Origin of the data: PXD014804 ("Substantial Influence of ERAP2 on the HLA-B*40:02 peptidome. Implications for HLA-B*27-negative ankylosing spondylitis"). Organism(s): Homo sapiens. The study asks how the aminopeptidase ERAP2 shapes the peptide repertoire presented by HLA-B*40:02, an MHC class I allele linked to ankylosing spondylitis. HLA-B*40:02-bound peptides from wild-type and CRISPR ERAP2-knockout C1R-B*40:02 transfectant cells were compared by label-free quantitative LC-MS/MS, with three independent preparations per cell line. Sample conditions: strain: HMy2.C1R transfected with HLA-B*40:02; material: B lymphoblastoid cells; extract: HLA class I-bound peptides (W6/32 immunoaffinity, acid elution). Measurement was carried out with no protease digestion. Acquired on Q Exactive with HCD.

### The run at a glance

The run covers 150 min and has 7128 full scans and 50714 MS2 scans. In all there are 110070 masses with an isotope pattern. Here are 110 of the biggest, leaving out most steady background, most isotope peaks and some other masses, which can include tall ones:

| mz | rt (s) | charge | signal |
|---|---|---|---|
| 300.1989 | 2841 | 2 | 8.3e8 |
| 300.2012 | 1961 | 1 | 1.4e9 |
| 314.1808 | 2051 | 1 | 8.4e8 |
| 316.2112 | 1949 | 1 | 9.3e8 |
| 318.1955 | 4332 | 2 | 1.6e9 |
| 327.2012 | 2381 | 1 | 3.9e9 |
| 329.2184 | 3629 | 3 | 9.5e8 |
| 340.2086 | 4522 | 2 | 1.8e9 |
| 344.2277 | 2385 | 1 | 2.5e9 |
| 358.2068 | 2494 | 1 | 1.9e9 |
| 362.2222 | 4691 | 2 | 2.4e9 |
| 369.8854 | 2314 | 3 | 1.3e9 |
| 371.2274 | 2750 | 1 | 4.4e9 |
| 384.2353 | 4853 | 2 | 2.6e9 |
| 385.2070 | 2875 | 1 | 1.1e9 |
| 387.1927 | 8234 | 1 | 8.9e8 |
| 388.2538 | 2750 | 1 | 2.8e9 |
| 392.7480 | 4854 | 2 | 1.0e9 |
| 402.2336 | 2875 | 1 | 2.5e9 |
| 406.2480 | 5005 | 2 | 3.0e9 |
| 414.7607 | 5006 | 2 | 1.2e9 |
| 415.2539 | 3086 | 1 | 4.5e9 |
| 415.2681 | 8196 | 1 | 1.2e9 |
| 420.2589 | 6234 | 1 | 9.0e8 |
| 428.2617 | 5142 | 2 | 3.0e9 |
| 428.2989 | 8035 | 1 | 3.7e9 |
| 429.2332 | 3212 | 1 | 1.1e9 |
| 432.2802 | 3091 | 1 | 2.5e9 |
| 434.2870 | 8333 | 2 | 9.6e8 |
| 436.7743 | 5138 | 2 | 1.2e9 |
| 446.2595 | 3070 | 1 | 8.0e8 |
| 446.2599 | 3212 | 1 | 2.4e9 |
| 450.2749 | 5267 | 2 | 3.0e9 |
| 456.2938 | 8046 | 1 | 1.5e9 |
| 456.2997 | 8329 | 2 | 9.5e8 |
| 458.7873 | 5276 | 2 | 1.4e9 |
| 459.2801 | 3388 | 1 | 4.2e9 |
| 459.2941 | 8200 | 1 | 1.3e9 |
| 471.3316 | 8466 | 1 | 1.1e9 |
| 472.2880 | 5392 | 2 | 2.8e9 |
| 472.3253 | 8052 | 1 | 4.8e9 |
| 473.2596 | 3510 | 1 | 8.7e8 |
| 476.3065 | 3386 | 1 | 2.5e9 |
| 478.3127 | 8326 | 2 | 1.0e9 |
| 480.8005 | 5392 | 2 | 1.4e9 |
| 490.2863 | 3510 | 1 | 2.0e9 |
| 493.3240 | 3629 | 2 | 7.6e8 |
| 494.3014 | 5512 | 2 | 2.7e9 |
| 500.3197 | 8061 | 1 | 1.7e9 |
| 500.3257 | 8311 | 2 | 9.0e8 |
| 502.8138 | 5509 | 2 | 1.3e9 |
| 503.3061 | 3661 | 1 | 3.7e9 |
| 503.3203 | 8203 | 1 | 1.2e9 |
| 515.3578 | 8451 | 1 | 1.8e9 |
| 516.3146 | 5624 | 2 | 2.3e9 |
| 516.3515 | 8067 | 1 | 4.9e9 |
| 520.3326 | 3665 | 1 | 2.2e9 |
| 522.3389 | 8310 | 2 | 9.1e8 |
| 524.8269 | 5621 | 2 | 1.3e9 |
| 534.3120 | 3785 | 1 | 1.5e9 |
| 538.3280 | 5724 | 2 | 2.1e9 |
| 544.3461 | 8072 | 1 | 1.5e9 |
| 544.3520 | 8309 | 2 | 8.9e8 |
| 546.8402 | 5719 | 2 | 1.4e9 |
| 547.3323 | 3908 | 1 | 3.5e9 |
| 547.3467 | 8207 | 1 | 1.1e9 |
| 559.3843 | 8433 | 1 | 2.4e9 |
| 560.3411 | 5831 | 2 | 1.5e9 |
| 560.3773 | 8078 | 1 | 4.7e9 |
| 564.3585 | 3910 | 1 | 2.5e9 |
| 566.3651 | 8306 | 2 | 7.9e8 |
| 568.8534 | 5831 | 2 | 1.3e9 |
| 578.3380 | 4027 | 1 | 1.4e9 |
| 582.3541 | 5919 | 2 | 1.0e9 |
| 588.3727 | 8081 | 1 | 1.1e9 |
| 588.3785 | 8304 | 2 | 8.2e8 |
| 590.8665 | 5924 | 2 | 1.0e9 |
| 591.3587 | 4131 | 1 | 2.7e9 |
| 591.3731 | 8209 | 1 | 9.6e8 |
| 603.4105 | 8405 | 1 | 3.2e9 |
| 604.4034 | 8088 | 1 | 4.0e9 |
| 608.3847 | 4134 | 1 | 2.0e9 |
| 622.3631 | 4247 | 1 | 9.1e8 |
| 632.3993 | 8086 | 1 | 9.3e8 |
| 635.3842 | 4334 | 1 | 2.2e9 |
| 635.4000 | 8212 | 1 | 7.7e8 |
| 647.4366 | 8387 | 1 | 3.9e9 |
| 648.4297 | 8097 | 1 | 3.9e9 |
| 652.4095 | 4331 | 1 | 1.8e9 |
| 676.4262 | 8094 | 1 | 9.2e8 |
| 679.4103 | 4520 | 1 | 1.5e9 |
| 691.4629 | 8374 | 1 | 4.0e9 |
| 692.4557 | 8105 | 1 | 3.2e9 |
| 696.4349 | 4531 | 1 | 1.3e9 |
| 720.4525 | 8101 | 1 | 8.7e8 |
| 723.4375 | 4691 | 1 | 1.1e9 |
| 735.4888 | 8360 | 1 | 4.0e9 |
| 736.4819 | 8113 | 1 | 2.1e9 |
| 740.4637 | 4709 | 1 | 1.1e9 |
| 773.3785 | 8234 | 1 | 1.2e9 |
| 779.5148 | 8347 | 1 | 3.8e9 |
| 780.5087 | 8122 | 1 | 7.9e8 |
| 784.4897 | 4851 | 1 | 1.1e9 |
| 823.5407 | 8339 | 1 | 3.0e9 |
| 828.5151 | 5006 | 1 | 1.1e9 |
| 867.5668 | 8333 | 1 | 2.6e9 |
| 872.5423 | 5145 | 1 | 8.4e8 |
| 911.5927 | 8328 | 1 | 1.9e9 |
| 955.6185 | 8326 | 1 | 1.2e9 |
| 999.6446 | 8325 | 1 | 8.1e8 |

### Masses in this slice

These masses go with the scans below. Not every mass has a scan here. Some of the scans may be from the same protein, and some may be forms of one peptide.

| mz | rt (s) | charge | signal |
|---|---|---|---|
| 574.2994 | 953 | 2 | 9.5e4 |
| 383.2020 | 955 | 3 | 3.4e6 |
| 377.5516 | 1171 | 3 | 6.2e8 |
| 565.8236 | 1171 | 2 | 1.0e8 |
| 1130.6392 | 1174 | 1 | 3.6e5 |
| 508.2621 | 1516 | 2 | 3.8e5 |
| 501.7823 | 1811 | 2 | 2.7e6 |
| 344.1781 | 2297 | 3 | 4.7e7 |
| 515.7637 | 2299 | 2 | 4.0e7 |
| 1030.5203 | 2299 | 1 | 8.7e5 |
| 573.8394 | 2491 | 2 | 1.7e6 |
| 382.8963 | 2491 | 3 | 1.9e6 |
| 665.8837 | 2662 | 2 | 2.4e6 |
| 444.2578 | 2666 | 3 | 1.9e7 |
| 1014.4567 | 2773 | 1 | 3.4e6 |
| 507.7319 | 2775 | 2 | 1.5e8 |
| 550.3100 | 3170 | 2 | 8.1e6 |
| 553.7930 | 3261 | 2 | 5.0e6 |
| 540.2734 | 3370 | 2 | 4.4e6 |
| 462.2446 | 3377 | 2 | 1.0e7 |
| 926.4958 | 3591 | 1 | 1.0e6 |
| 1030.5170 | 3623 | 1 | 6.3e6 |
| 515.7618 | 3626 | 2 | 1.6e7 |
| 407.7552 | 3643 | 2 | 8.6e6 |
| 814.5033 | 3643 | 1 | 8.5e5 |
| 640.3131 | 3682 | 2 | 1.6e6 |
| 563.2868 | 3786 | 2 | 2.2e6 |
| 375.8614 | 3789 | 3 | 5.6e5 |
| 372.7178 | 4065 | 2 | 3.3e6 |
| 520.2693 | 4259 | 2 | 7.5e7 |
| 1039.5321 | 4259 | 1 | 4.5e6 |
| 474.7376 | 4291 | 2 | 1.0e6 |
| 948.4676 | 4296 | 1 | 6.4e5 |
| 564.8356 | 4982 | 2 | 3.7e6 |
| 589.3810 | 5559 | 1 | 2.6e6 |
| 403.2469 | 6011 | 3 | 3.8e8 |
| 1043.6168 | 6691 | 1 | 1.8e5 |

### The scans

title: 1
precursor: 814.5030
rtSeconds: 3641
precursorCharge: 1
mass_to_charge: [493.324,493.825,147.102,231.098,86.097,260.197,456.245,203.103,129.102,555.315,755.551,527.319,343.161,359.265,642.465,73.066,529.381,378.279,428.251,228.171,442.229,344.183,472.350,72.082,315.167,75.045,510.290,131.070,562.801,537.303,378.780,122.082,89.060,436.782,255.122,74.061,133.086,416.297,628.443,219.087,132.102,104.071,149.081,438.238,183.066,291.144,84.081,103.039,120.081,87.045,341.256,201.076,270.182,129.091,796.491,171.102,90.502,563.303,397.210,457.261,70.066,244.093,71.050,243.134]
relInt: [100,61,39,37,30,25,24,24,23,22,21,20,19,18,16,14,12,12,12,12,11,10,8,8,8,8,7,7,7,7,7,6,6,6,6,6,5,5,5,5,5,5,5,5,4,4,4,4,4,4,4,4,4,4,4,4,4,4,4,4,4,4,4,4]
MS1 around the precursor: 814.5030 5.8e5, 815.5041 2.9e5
Top hit: GEGVIVKI (confidence 90%); DAVGIVLK (confidence 10%)
More than one sequence is compatible with the scan.
Source protein: Eukaryotic translation initiation factor 3 subunit C-like protein (EIF3CL, B5ME19) (or a close relative)
Marked peaks (first sequence):
immonium V	72.082
immonium K-NH3	84.081
immonium L/I	86.097
y1	132.102
b3	244.093
y2	260.197
internal-GVI	270.182
a4	315.167
y3-H2O	341.256
b4	343.161
y3	359.265
a5	428.251
b5-H2O	438.238
b5	456.245
y4	472.350
a6	527.319
b6-H2O	537.303
b6	555.315
y6	628.443
precursor-H2O	796.491

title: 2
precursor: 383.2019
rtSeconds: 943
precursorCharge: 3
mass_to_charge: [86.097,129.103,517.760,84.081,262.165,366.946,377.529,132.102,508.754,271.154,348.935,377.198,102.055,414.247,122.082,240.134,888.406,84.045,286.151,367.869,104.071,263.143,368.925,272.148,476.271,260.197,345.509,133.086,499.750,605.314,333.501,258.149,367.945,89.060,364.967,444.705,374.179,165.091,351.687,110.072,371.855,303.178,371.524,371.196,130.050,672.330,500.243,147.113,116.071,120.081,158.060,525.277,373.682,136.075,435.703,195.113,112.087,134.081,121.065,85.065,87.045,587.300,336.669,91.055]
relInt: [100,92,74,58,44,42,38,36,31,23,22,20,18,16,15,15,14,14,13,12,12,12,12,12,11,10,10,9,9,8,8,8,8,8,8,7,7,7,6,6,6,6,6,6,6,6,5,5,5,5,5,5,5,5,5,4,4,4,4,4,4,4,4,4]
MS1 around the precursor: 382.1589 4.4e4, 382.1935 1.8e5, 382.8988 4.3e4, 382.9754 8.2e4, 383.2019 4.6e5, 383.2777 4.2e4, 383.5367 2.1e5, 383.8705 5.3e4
Top hit: REKEESEKL (confidence 99%)
Source protein: Trichoplein keratin filament-binding protein (TCHP, Q9BT92)
Marked peaks:
immonium E-H2O	84.045
immonium K-NH3	84.081
immonium L/I	86.097
immonium E	102.055
immonium R-NH3	112.087
y1	132.102
y2	260.197
b4-H2O^2	263.143
b4^2	272.148
b2	286.151
b5^2	336.669
precursor-H2O^3	377.198
precursor-NH3^3	377.529
b3	414.247
b7-H2O^2	435.703
b7^2	444.705
y4	476.271
b8-H2O^2	499.750
b8-NH3^2	500.243
b8^2	508.754
b4-H2O	525.277
y5-H2O	587.300
y5	605.314
b5	672.330
b7	888.406

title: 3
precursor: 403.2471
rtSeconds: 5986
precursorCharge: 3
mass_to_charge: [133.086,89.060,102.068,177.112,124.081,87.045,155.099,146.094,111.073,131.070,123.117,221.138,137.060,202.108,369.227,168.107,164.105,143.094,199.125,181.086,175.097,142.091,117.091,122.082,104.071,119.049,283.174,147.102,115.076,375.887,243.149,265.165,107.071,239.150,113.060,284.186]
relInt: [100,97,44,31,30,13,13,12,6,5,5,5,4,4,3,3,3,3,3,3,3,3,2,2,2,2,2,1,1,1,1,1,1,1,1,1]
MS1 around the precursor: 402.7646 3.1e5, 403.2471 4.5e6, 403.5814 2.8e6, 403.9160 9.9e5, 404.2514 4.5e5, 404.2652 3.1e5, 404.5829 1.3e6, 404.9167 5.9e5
Top hit: no reliable match

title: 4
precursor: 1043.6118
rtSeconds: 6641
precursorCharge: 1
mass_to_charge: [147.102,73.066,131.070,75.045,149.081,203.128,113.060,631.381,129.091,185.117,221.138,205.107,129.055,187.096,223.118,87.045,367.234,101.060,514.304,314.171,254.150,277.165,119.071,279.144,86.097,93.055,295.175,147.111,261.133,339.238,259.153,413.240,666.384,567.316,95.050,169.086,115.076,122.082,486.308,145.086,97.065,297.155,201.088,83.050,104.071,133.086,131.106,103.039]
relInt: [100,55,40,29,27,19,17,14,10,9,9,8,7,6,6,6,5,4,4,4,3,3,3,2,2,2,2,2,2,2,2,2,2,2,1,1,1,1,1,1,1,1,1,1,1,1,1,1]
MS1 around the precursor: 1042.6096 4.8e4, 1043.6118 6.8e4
Top hit: AELVPGVLFV (confidence 90%)
Source protein: RuvB-like 1 (RUVBL1, Q9Y265)
Marked peaks:
immonium L/I	86.097
b2	201.088
b3	314.171
b4	413.240
b6	567.316
y6	631.381
b7	666.384

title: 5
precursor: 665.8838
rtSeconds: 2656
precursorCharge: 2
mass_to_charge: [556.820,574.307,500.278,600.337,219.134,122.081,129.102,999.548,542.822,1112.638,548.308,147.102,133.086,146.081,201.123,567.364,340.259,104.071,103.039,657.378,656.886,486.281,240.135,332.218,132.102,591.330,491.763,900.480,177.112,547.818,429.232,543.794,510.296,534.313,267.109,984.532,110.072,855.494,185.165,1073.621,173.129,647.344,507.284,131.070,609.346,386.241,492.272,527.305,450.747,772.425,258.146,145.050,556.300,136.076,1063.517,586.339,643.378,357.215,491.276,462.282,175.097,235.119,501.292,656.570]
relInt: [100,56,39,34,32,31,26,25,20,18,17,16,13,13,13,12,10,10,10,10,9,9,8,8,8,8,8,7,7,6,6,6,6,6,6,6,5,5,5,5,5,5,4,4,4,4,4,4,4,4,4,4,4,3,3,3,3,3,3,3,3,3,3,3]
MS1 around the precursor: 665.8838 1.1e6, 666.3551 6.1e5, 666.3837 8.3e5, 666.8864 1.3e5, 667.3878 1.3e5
Top hit: KEKKEEQVISL (confidence 99%)
Source protein: Small ribosomal subunit protein uS11 (RPS14, P62263)
Marked peaks:
y1	132.102
y2-H2O	201.123
y2	219.134
b2-H2O	240.135
b2	258.146
y3	332.218
b3	386.241
b7^2	450.747
b8-H2O^2	491.276
b8-NH3^2	491.763
b8^2	500.278
b9-H2O^2	547.818
b9-NH3^2	548.308
b9^2	556.820
b10-H2O^2	591.330
b10^2	600.337
b5	643.378
b6	772.425
b7	900.480
b8	999.548
y9	1073.621
b9	1112.638

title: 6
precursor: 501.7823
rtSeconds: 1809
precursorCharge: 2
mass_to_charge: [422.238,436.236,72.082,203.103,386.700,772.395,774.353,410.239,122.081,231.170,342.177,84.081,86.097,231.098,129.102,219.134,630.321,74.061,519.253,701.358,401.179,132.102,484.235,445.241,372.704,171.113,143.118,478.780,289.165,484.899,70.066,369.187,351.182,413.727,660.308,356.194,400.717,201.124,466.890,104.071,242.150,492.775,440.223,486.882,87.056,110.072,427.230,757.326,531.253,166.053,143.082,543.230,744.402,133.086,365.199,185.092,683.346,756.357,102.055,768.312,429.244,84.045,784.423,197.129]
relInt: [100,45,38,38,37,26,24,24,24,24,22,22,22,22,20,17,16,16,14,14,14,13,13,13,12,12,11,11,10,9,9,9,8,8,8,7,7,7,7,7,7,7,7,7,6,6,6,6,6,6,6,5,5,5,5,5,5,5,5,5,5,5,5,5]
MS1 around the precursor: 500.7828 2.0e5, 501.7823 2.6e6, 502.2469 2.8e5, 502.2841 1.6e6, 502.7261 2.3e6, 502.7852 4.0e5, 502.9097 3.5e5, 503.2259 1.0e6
Top hit: REDTKAAVL (confidence 85%)
Source protein: ATP-dependent RNA helicase DDX54 (DDX54, Q8TDD1)
Marked peaks:
immonium V	72.082
immonium T	74.061
immonium E-H2O	84.045
immonium K-NH3	84.081
immonium L/I	86.097
immonium E	102.055
y1	132.102
y2	231.170
internal-AAV	242.150
b6-H2O^2	342.177
b6^2	351.182
b7^2	386.700
b3	401.179
b8-H2O^2	427.230
b8^2	436.236
precursor-H2O^2	492.775
b5	630.321
b6-H2O	683.346
b6	701.358
a7	744.402
b7	772.395

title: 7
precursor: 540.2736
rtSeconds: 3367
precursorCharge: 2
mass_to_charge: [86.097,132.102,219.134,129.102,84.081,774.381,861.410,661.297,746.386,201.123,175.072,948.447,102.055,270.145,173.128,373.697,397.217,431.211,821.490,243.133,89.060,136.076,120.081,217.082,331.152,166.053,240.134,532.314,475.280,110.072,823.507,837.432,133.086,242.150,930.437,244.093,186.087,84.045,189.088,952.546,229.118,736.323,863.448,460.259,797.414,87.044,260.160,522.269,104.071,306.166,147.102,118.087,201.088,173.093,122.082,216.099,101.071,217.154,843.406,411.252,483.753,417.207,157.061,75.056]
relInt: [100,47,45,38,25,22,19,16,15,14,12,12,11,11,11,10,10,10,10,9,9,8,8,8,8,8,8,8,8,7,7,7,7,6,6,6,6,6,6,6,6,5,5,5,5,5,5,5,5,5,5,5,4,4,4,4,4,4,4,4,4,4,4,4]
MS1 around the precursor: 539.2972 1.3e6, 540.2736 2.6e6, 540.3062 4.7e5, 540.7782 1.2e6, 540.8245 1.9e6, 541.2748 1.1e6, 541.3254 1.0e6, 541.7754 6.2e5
Top hit: IDREM[+15.9949]ISSL (confidence 99%)
Source protein: DNA repair protein RAD50 (RAD50, Q92878)
Marked peaks:
immonium E-H2O	84.045
immonium L/I	86.097
immonium E	102.055
y1	132.102
internal-SS-H2O	157.061
internal-SS	175.072
a2	201.123
y2	219.134
b2	229.118
y3	306.166
b5^2	331.152
b7^2	431.211
b5	661.297
a6	746.386
b6	774.381
b7-CH4SO	797.414
b7-H2O	843.406
b7	861.410
b8-H2O	930.437
b8	948.447

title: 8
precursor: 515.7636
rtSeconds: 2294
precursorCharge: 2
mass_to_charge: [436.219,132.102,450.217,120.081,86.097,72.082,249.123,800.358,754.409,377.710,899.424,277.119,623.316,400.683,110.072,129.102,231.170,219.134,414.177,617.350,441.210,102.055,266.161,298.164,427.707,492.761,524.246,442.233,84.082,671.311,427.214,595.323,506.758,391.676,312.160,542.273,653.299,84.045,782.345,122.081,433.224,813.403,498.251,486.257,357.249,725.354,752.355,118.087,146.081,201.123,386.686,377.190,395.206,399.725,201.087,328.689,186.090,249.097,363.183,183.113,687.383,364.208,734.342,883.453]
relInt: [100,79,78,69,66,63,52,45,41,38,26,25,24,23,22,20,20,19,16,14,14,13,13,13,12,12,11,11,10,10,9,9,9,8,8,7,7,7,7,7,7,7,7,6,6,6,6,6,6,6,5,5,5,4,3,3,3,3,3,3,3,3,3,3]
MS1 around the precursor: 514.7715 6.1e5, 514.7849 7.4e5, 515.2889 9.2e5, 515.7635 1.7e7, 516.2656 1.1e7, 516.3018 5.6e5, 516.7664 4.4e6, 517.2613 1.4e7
Top hit: FEHKEEVL (confidence 99%)
Source protein: Guanine nucleotide-binding protein-like 3-like protein (GNL3L, Q9NVN8)
Marked peaks:
immonium V	72.082
immonium E-H2O	84.045
immonium K-NH3	84.082
immonium L/I	86.097
immonium E	102.055
immonium H	110.072
immonium F	120.081
y1	132.102
y2	231.170
a2	249.123
internal-HK	266.161
b2	277.119
internal-EHK-H2O	377.190
y6^2	377.710
b6-H2O^2	391.676
internal-EHK	395.206
b6^2	400.683
b3	414.177
y7-H2O^2	433.224
b7-H2O^2	441.210
y7^2	442.233
b7^2	450.217
internal-KEEV	486.257
precursor-H2O^2	506.758
internal-EHKE	524.246
b4	542.273
y5	617.350
b5-H2O	653.299
b5	671.311
y6	754.409
b6-H2O	782.345
b6	800.358
y7	883.453
b7	899.424

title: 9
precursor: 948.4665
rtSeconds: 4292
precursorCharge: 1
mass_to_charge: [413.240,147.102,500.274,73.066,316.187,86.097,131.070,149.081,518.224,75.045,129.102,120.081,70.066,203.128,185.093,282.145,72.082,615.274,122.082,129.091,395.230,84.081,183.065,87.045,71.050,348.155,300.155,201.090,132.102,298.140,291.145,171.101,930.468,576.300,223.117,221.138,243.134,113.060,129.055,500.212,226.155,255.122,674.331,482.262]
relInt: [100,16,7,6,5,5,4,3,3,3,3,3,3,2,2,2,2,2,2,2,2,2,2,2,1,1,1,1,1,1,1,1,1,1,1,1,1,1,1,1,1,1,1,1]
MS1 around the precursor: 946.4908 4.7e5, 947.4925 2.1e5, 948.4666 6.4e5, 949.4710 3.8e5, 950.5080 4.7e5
Top hit: AEFTSPPSL (confidence 99%)
Source protein: Pre-mRNA 3'-end-processing factor FIP1 (FIP1L1, Q6UN15)
Marked peaks:
immonium P	70.066
immonium L/I	86.097
immonium F	120.081
y1	132.102
internal-SP	185.093
b2	201.090
internal-SPP	282.145
y3	316.187
b3	348.155
y4-H2O	395.230
y4	413.240
y5-H2O	482.262
y5	500.274
b5-H2O	518.224
b6-H2O	615.274

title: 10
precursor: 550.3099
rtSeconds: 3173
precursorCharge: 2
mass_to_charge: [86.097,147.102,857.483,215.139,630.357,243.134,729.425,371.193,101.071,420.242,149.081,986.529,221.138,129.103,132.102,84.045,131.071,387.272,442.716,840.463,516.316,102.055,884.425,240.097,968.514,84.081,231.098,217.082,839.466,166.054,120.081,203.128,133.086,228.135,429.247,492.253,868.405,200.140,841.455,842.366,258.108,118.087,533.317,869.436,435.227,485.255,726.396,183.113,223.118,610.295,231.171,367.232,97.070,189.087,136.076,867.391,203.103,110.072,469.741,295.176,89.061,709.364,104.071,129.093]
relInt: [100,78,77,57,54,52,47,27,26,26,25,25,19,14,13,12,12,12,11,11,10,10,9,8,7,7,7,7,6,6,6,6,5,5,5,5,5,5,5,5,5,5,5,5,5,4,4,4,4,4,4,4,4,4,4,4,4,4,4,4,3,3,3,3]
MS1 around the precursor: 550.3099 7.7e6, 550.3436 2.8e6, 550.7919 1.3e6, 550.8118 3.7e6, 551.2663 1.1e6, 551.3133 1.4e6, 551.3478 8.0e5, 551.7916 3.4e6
Top hit: IEQVNERVL (confidence 99%)
Source protein: TCF3 fusion partner (TFPT, P0C1Z6)
Marked peaks:
immonium E-H2O	84.045
immonium L/I	86.097
immonium Q	101.071
immonium E	102.055
y1	132.102
internal-QV-CO	200.140
a2	215.139
internal-QV	228.135
y2	231.171
internal-EQ-H2O	240.097
b2	243.134
internal-EQ	258.108
b3	371.193
y3	387.272
y7-H2O^2	420.242
y7^2	429.247
b7^2	435.227
y8-NH3^2	485.255
y4	516.316
y5	630.357
y6	729.425
y7-H2O	839.466
y7-NH3	840.463
y7	857.483
b8	968.514
y8	986.529

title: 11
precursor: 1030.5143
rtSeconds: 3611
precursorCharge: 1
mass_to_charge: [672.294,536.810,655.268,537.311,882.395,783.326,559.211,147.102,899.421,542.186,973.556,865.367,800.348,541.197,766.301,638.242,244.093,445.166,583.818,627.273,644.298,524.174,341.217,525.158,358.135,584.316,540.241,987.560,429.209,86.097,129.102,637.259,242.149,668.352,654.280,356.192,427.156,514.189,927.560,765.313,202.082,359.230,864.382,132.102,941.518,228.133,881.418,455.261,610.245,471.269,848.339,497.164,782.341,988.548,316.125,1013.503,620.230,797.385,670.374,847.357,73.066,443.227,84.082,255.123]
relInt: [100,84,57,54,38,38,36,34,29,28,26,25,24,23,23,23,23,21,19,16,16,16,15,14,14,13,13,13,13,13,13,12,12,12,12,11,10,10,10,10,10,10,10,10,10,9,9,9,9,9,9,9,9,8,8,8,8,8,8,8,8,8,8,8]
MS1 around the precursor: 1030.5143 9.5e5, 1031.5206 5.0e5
Top hit: NENSNIQVL (confidence 99%)
Source protein: Pre-mRNA 3'-end-processing factor FIP1 (FIP1L1, Q6UN15)
Marked peaks:
immonium L/I	86.097
y1	132.102
internal-NS	202.082
internal-NI	228.133
internal-IQ	242.149
b2	244.093
internal-NSN	316.125
y3-H2O	341.217
internal-NIQ	356.192
b3	358.135
y3	359.230
b4-H2O	427.156
internal-NSNI	429.209
internal-SNIQ	443.227
b4	445.166
internal-NIQV	455.261
b5-H2O	541.197
b5-NH3	542.186
b5	559.211
a6	644.298
b6-H2O	654.280
b6-NH3	655.268
b6	672.294
b7-H2O	782.341
b7-NH3	783.326
b7	800.348
b8-H2O	881.418
b8-NH3	882.395
b8	899.421
precursor-NH3	1013.503

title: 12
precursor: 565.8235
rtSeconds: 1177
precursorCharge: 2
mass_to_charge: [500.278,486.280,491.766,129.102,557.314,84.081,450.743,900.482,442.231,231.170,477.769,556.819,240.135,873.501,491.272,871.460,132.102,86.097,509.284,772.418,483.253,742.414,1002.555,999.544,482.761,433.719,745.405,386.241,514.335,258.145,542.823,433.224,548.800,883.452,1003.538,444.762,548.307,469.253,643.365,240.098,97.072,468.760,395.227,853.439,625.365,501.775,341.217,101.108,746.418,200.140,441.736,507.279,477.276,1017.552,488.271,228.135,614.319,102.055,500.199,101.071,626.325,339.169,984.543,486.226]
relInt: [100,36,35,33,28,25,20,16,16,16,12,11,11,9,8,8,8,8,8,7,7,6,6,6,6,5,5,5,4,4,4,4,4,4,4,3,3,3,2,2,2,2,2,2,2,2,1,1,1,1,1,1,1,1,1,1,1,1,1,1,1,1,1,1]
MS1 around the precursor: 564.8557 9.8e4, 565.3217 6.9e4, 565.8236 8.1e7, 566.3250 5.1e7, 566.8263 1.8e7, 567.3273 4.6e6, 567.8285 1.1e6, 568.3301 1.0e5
Against scan 5, the neutral mass is about 200.12 Da lighter. Shared peaks include scan 5's b2, b3, b6, b7, b7^2, b8, b8^2 and y1. Moved by the same mass: that scan's y9 to 873.501 (y7 here).
Top hit: KEKKEEQVI (confidence 99%)
Source protein: Small ribosomal subunit protein uS11 (RPS14, P62263)
Marked peaks:
immonium K-NH3	84.081
immonium L/I	86.097
immonium Q	101.071
a1	101.108
immonium E	102.055
y1	132.102
internal-QV-CO	200.140
internal-QV	228.135
y2	231.170
b2-H2O	240.135
b2	258.145
y3-H2O	341.217
b3	386.241
b7-H2O^2	441.736
b7-NH3^2	442.231
b7^2	450.743
y4	488.271
b8-H2O^2	491.272
b8-NH3^2	491.766
b8^2	500.278
y8^2	501.775
b4	514.335
precursor-H2O^2	556.819
precursor-NH3^2	557.314
b5-H2O	625.365
y6	745.405
b6	772.418
y7	873.501
b7-NH3	883.452
b7	900.482
y8-H2O	984.543
b8	999.544
y8	1002.555

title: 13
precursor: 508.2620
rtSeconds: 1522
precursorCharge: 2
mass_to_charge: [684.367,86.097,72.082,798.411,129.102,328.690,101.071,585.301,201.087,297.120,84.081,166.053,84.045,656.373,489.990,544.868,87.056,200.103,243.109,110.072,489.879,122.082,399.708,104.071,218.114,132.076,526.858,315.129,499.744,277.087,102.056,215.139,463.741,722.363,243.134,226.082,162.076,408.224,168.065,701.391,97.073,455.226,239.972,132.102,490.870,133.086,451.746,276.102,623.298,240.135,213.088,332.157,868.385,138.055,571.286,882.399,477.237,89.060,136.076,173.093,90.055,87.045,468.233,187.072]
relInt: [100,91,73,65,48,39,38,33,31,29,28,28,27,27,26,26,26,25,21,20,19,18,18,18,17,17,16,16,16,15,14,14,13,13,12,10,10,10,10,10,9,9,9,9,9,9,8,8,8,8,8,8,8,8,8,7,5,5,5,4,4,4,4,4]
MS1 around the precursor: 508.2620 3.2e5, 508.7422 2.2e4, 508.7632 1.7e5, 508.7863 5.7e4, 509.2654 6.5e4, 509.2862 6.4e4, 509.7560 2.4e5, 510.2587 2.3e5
Top hit: IERDAVNQA (confidence 99%)
Source protein: Modulator of apoptosis 1 (MOAP1, Q96BY2)
Marked peaks:
immonium V	72.082
immonium E-H2O	84.045
immonium L/I	86.097
immonium N	87.056
y1	90.055
immonium Q	101.071
immonium E	102.056
internal-DA	187.072
y2-H2O	200.103
y2-NH3	201.087
a2	215.139
y2	218.114
internal-NQ	243.109
b2	243.134
y3-NH3	315.129
y3	332.157
b7^2	399.708
b8-NH3^2	455.226
b8^2	463.741
precursor-NH3^2	499.744
b5	585.301
a6	656.373
b6	684.367
b7	798.411

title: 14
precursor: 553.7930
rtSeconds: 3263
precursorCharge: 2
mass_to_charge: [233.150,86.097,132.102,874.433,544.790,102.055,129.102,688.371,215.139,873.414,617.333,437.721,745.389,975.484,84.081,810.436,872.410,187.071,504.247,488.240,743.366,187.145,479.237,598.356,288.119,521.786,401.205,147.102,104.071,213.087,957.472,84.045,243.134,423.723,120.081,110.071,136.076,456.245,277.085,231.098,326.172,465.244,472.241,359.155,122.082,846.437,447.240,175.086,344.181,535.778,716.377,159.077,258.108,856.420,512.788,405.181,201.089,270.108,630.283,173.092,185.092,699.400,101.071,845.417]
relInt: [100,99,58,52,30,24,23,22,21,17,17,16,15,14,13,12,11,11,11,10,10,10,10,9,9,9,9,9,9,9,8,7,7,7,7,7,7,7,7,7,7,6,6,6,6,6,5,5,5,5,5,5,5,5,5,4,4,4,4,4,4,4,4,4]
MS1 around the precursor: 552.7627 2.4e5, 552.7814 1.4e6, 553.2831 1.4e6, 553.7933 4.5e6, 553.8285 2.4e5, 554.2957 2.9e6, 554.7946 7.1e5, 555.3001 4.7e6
Top hit: M[+15.9949]EKVLAGETL (confidence 99%)
Source protein: Interleukin enhancer-binding factor 3 (ILF3, Q12906)
Marked peaks:
immonium E-H2O	84.045
immonium K-NH3	84.081
immonium L/I	86.097
immonium E	102.055
y1	132.102
internal-GE-CO	159.077
internal-GE	187.071
b2-CH4SO	213.087
y2-H2O	215.139
internal-ET	231.098
y2	233.150
internal-AGE	258.108
internal-GET-H2O	270.108
b2	277.085
internal-GET	288.119
y3-H2O	344.181
internal-AGET	359.155
y4-H2O	401.205
b3	405.181
b8^2	437.721
y5-H2O	472.241
b9-H2O^2	479.237
b9^2	488.240
b4	504.247
precursor-H2O^2	544.790
b5	617.333
b6	688.371
b7	745.389
b8-CH4SO	810.436
a8	846.437
b8-H2O	856.420
b8	874.433
b9-H2O	957.472
b9	975.484

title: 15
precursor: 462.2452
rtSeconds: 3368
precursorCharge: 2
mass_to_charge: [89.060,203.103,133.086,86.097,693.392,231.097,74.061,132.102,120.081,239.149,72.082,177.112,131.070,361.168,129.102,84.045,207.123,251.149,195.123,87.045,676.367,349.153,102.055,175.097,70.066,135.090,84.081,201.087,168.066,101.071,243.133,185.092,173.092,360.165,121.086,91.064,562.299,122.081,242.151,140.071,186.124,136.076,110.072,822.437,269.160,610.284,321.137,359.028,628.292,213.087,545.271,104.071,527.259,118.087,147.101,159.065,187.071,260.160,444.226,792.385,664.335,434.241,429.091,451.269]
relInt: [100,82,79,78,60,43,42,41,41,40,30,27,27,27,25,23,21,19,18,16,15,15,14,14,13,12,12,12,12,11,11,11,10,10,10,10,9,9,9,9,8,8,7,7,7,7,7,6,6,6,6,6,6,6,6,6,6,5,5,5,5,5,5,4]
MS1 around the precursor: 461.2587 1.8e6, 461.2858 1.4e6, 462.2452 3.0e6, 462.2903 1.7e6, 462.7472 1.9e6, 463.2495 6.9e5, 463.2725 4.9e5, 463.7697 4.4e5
Top hit: TEGKTFQL (confidence 98%)
Source protein: Glycine--tRNA ligase (GARS1, P41250)
Marked peaks:
a1	74.061
immonium E-H2O	84.045
immonium K-NH3	84.081
immonium L/I	86.097
immonium Q	101.071
immonium E	102.055
immonium F	120.081
immonium F iso1	121.086
y1	132.102
a2	203.103
b2-H2O	213.087
b2	231.097
y2-H2O	242.151
y2-NH3	243.133
y2	260.160
internal-GKTF	434.241
b6	664.335
y6-NH3	676.367
y6	693.392
b7	792.385
y7	822.437

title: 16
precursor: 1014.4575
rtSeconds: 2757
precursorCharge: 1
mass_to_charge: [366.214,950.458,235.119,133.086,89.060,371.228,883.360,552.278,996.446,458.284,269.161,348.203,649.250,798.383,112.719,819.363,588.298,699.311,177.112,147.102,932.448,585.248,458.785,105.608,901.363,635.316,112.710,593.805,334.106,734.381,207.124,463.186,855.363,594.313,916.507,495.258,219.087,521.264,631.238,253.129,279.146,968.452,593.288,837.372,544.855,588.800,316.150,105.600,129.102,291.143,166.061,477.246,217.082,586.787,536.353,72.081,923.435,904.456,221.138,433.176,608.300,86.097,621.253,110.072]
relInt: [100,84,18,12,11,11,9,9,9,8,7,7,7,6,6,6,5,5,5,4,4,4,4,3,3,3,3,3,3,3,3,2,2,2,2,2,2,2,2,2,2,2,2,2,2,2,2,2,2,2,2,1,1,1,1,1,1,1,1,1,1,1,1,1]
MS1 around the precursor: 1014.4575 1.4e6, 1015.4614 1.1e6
Top hit: SEVM[+15.9949]GEPHL (confidence 99%)
Source protein: Proteasome maturation protein (POMP, Q9Y244)
Marked peaks:
immonium V	72.081
immonium L/I	86.097
immonium H	110.072
b2	217.082
y2	269.161
b3	316.150
internal-M[+15.9949]GE	334.106
y3-H2O	348.203
y3	366.214
internal-EVM[+15.9949]G	433.176
b4	463.186
y4-H2O	477.246
y4	495.258
y5	552.278
b6-CH4SO	585.248
a6	621.253
b6-H2O	631.238
y6-CH4SO	635.316
b6	649.250
y6	699.311
y7-CH4SO	734.381
y7	798.383
b8-CH4SO	819.363
a8	855.363
b8	883.360
precursor-CH4SO	950.458
precursor-H2O	996.446

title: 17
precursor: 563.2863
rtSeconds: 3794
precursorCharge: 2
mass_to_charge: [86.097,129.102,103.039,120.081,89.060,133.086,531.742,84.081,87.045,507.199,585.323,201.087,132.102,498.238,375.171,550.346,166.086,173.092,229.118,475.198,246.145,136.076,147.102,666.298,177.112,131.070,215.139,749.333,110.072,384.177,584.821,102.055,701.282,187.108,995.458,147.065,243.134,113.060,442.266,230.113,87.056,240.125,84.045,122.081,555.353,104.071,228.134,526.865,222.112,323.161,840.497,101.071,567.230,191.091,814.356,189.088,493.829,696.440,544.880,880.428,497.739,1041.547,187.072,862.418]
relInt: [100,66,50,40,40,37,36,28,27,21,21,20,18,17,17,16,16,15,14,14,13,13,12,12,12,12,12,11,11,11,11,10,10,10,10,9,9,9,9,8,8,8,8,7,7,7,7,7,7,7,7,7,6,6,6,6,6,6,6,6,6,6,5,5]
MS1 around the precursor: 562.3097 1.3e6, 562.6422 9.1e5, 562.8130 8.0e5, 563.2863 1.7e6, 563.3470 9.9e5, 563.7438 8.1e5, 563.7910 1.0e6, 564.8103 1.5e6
Top hit: HEHYVTLNL (confidence 99%)
Source protein: Dedicator of cytokinesis protein 6 (DOCK6, Q96HP0) (or a close relative)
Marked peaks:
immonium E-H2O	84.045
immonium L/I	86.097
immonium N	87.056
immonium E	102.055
immonium H	110.072
y1	132.102
immonium Y	136.076
y2-H2O	228.134
y2-NH3	229.118
y2	246.145
b6-H2O^2	375.171
b6^2	384.177
y4-H2O	442.266
b8^2	497.739
b4	567.230
b5	666.298
b6-H2O	749.333
b7-H2O	862.418
b7	880.428

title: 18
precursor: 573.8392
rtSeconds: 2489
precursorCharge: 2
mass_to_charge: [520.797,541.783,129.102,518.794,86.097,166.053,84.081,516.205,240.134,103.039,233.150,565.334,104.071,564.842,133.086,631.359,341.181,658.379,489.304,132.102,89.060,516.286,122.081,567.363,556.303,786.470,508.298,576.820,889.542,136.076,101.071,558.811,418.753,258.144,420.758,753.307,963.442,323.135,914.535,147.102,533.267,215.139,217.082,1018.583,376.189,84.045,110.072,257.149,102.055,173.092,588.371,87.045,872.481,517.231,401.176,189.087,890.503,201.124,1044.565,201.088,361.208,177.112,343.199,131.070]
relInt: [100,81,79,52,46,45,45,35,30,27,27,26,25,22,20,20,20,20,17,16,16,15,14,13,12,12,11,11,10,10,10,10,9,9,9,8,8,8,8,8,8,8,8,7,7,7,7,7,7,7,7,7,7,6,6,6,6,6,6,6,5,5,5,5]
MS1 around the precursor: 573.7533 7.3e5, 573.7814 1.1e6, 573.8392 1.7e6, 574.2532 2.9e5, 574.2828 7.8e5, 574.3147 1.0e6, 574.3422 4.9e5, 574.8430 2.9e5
Top hit: KETSLVKQTL (confidence 99%)
Source protein: Centrosomal protein of 170 kDa (CEP170, Q5SW79)
Marked peaks:
immonium E-H2O	84.045
immonium K-NH3	84.081
immonium L/I	86.097
immonium Q	101.071
immonium E	102.055
y1	132.102
y2-H2O	215.139
y2	233.150
b2-H2O	240.134
b2	258.144
b3-H2O	341.181
y3-H2O	343.199
y3	361.208
y4	489.304
b9^2	508.298
precursor-H2O^2	564.842
precursor-NH3^2	565.334
y5	588.371
b6	658.379
b7	786.470
y8	889.542
b8	914.535
y9	1018.583

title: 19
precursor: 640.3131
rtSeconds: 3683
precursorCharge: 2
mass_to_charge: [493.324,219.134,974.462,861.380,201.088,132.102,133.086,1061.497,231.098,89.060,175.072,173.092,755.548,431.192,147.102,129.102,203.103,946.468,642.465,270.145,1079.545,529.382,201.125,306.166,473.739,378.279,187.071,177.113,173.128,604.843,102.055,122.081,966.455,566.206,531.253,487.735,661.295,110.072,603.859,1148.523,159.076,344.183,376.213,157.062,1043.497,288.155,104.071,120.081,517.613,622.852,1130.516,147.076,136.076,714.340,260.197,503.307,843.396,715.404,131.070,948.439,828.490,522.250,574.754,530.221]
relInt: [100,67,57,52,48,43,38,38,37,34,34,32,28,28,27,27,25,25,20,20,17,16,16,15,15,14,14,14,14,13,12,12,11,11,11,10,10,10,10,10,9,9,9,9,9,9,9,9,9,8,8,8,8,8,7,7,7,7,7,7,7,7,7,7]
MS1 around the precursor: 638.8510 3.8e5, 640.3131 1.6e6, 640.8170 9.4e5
Compared with scan 7, the neutral mass is about 200.08 Da heavier. The peaks in common include that scan's y1, y2 and y3. Shifted by that mass, divided by the ion's charge: scan 7's b5 to 861.380 (b7 here), b5^2 to 431.192 (b7^2 here), b6 to 974.462 (b8 here), b7 to 1061.497 (b9 here), b7^2 to 531.253 (b9^2 here).
Top hit: AEIDREM[+15.9949]ISSL (confidence 99%)
Source protein: DNA repair protein RAD50 (RAD50, Q92878)
Marked peaks:
immonium E	102.055
y1	132.102
internal-SS-CO	147.076
internal-SS-H2O	157.062
a2	173.092
internal-SS	175.072
b2	201.088
y2-H2O	201.125
y2	219.134
y3-H2O	288.155
y3	306.166
b7^2	431.192
b8^2	487.735
b9-H2O^2	522.250
b9^2	531.253
b6	714.340
b7	861.380
a8	946.468
y8-H2O	948.439
y8	966.455
b8	974.462
b9	1061.497
y9	1079.545
b10-H2O	1130.516
b10	1148.523

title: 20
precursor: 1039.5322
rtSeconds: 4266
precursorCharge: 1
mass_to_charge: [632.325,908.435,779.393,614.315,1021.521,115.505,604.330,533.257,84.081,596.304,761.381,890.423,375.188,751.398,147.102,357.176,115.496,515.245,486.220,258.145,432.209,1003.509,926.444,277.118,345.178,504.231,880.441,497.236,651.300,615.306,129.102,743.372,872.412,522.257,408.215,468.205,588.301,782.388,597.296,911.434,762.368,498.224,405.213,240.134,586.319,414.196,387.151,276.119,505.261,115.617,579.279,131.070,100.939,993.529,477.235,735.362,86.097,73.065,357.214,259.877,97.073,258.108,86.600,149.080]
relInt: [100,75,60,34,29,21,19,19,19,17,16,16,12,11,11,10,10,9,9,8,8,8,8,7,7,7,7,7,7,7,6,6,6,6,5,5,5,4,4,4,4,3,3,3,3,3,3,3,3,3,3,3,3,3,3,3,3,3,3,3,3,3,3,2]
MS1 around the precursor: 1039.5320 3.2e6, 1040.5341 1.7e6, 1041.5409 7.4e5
Top hit: KESSTVFEL (confidence 99%)
Source protein: Elongin-B (ELOB, Q15370)
Marked peaks:
immonium K-NH3	84.081
immonium L/I	86.097
internal-SST-H2O	258.108
b2	258.145
internal-SST	276.119
internal-FE	277.118
b3	345.178
internal-SSTV	375.188
y3	408.215
b4-H2O	414.196
b4	432.209
internal-TVFE	477.235
a5	505.261
b5-H2O	515.245
b5	533.257
a6	604.330
b6-H2O	614.315
b6	632.325
a7	751.398
b7-H2O	761.381
b7-NH3	762.368
b7	779.393
y7	782.388
a8	880.441
b8-H2O	890.423
b8	908.435
y8	911.434
precursor-H2O	1021.521

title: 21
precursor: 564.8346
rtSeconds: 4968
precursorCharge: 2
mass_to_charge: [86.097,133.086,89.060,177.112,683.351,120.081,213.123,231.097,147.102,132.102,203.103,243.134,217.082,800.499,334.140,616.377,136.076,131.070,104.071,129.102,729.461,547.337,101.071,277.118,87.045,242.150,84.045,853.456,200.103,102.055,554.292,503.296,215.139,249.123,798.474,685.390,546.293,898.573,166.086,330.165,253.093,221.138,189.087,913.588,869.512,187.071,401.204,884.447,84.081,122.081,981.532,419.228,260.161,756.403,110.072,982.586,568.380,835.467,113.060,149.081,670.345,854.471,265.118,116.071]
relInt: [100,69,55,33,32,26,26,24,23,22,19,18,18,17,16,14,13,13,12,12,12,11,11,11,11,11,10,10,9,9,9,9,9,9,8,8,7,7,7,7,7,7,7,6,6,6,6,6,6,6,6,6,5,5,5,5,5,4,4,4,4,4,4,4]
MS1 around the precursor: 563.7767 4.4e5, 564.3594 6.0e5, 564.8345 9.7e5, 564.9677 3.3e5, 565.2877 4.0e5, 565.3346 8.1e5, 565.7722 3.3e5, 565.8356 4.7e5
Top hit: TELNKVIAQL (confidence 99%)
Source protein: DNA repair protein RAD50 (RAD50, Q92878)
Marked peaks:
immonium E-H2O	84.045
immonium K-NH3	84.081
immonium L/I	86.097
immonium Q	101.071
immonium E	102.055
y1	132.102
a2	203.103
b2	231.097
y2-H2O	242.150
y2-NH3	243.134
y2	260.161
b6	685.390
b7	798.474
b8	869.512
y8	898.573

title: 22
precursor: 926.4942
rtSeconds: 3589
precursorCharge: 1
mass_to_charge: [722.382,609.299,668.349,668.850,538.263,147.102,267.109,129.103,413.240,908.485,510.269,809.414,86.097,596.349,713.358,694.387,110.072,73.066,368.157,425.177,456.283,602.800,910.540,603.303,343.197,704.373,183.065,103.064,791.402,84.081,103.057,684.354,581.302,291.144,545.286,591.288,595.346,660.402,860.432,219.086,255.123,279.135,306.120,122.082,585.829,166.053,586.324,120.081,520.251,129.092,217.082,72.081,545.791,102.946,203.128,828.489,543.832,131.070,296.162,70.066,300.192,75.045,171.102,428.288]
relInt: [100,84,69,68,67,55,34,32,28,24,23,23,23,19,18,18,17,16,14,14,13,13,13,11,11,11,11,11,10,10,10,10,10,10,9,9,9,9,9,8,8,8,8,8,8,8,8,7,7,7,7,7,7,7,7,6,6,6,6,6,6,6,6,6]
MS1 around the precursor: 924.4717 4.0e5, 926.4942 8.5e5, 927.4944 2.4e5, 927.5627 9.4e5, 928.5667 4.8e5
Top hit: HETGIAISV (confidence 99%)
Source protein: N-acetylneuraminate-9-phosphate synthase (NANS, Q9NR45)
Marked peaks:
immonium V	72.081
immonium L/I	86.097
immonium H	110.072
b2	267.109
y3-H2O	300.192
internal-TGIA	343.197
b3	368.157
b4	425.177
a5	510.269
b5-H2O	520.251
b5	538.263
a6	581.302
b6-H2O	591.288
b6	609.299
a7	694.387
b7-H2O	704.373
b7	722.382
b8-H2O	791.402
b8	809.414
precursor-H2O	908.485

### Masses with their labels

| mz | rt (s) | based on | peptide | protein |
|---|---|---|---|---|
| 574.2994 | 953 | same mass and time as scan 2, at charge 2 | REKEESEKL | TCHP |
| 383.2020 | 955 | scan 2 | REKEESEKL | TCHP |
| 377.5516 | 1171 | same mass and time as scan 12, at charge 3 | KEKKEEQVI | RPS14 |
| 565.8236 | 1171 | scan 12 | KEKKEEQVI | RPS14 |
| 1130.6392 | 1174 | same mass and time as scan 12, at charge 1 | KEKKEEQVI | RPS14 |
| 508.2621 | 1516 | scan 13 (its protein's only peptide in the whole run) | IERDAVNQA | MOAP1 (rests on one peptide) |
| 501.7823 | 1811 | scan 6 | REDTKAAVL | DDX54 |
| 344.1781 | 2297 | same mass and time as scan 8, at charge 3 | FEHKEEVL | GNL3L |
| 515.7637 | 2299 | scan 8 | FEHKEEVL | GNL3L |
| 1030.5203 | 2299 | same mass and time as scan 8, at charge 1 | FEHKEEVL | GNL3L |
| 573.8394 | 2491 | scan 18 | KETSLVKQTL | CEP170 |
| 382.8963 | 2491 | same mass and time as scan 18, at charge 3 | KETSLVKQTL | CEP170 |
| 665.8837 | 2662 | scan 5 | KEKKEEQVISL | RPS14 |
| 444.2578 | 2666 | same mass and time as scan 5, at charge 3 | KEKKEEQVISL | RPS14 |
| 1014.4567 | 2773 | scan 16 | SEVM[+15.9949]GEPHL | POMP |
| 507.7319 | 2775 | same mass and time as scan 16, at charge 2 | SEVM[+15.9949]GEPHL | POMP |
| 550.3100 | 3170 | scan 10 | IEQVNERVL | TFPT |
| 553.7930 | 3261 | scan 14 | M[+15.9949]EKVLAGETL | ILF3 |
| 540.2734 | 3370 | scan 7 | IDREM[+15.9949]ISSL | RAD50 |
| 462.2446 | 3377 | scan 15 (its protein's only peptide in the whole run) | TEGKTFQL | GARS1 (rests on one peptide) |
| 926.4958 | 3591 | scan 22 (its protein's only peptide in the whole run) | HETGIAISV | NANS (rests on one peptide) |
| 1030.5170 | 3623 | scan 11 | NENSNIQVL | FIP1L1 |
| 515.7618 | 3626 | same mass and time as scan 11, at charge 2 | NENSNIQVL | FIP1L1 |
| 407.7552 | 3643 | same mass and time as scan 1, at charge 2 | GEGVIVKI | EIF3CL (or a close relative) |
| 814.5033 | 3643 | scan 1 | GEGVIVKI | EIF3CL (or a close relative) |
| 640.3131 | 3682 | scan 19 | AEIDREM[+15.9949]ISSL | RAD50 |
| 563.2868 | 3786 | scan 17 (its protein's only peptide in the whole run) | HEHYVTLNL | DOCK6 (or a close relative) (rests on one peptide) |
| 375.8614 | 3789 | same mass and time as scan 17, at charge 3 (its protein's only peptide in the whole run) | HEHYVTLNL | DOCK6 (or a close relative) (rests on one peptide) |
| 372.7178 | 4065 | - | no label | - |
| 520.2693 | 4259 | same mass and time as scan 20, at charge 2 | KESSTVFEL | ELOB |
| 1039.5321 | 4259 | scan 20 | KESSTVFEL | ELOB |
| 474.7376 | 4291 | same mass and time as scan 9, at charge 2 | AEFTSPPSL | FIP1L1 |
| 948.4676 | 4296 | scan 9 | AEFTSPPSL | FIP1L1 |
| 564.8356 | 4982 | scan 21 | TELNKVIAQL | RAD50 |
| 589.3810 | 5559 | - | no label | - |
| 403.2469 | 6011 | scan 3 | probably an ethoxylated polymer, in a series 44.026 Da apart in neutral mass | - |
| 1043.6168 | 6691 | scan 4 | AELVPGVLFV | RUVBL1 |

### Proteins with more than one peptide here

- Scans 5 and 12: 2 peptides of Small ribosomal subunit protein uS11 (RPS14, P62263). These scans cover residues 7-17 of its 151 residues.
- Scans 7, 19 and 21: 3 peptides of DNA repair protein RAD50 (RAD50, Q92878). These scans cover residues 134-144 and 978-987 of its 1312 residues.
- Scans 9 and 11: 2 peptides of Pre-mRNA 3'-end-processing factor FIP1 (FIP1L1, Q6UN15). These scans cover residues 255-263 and 333-341 of its 594 residues.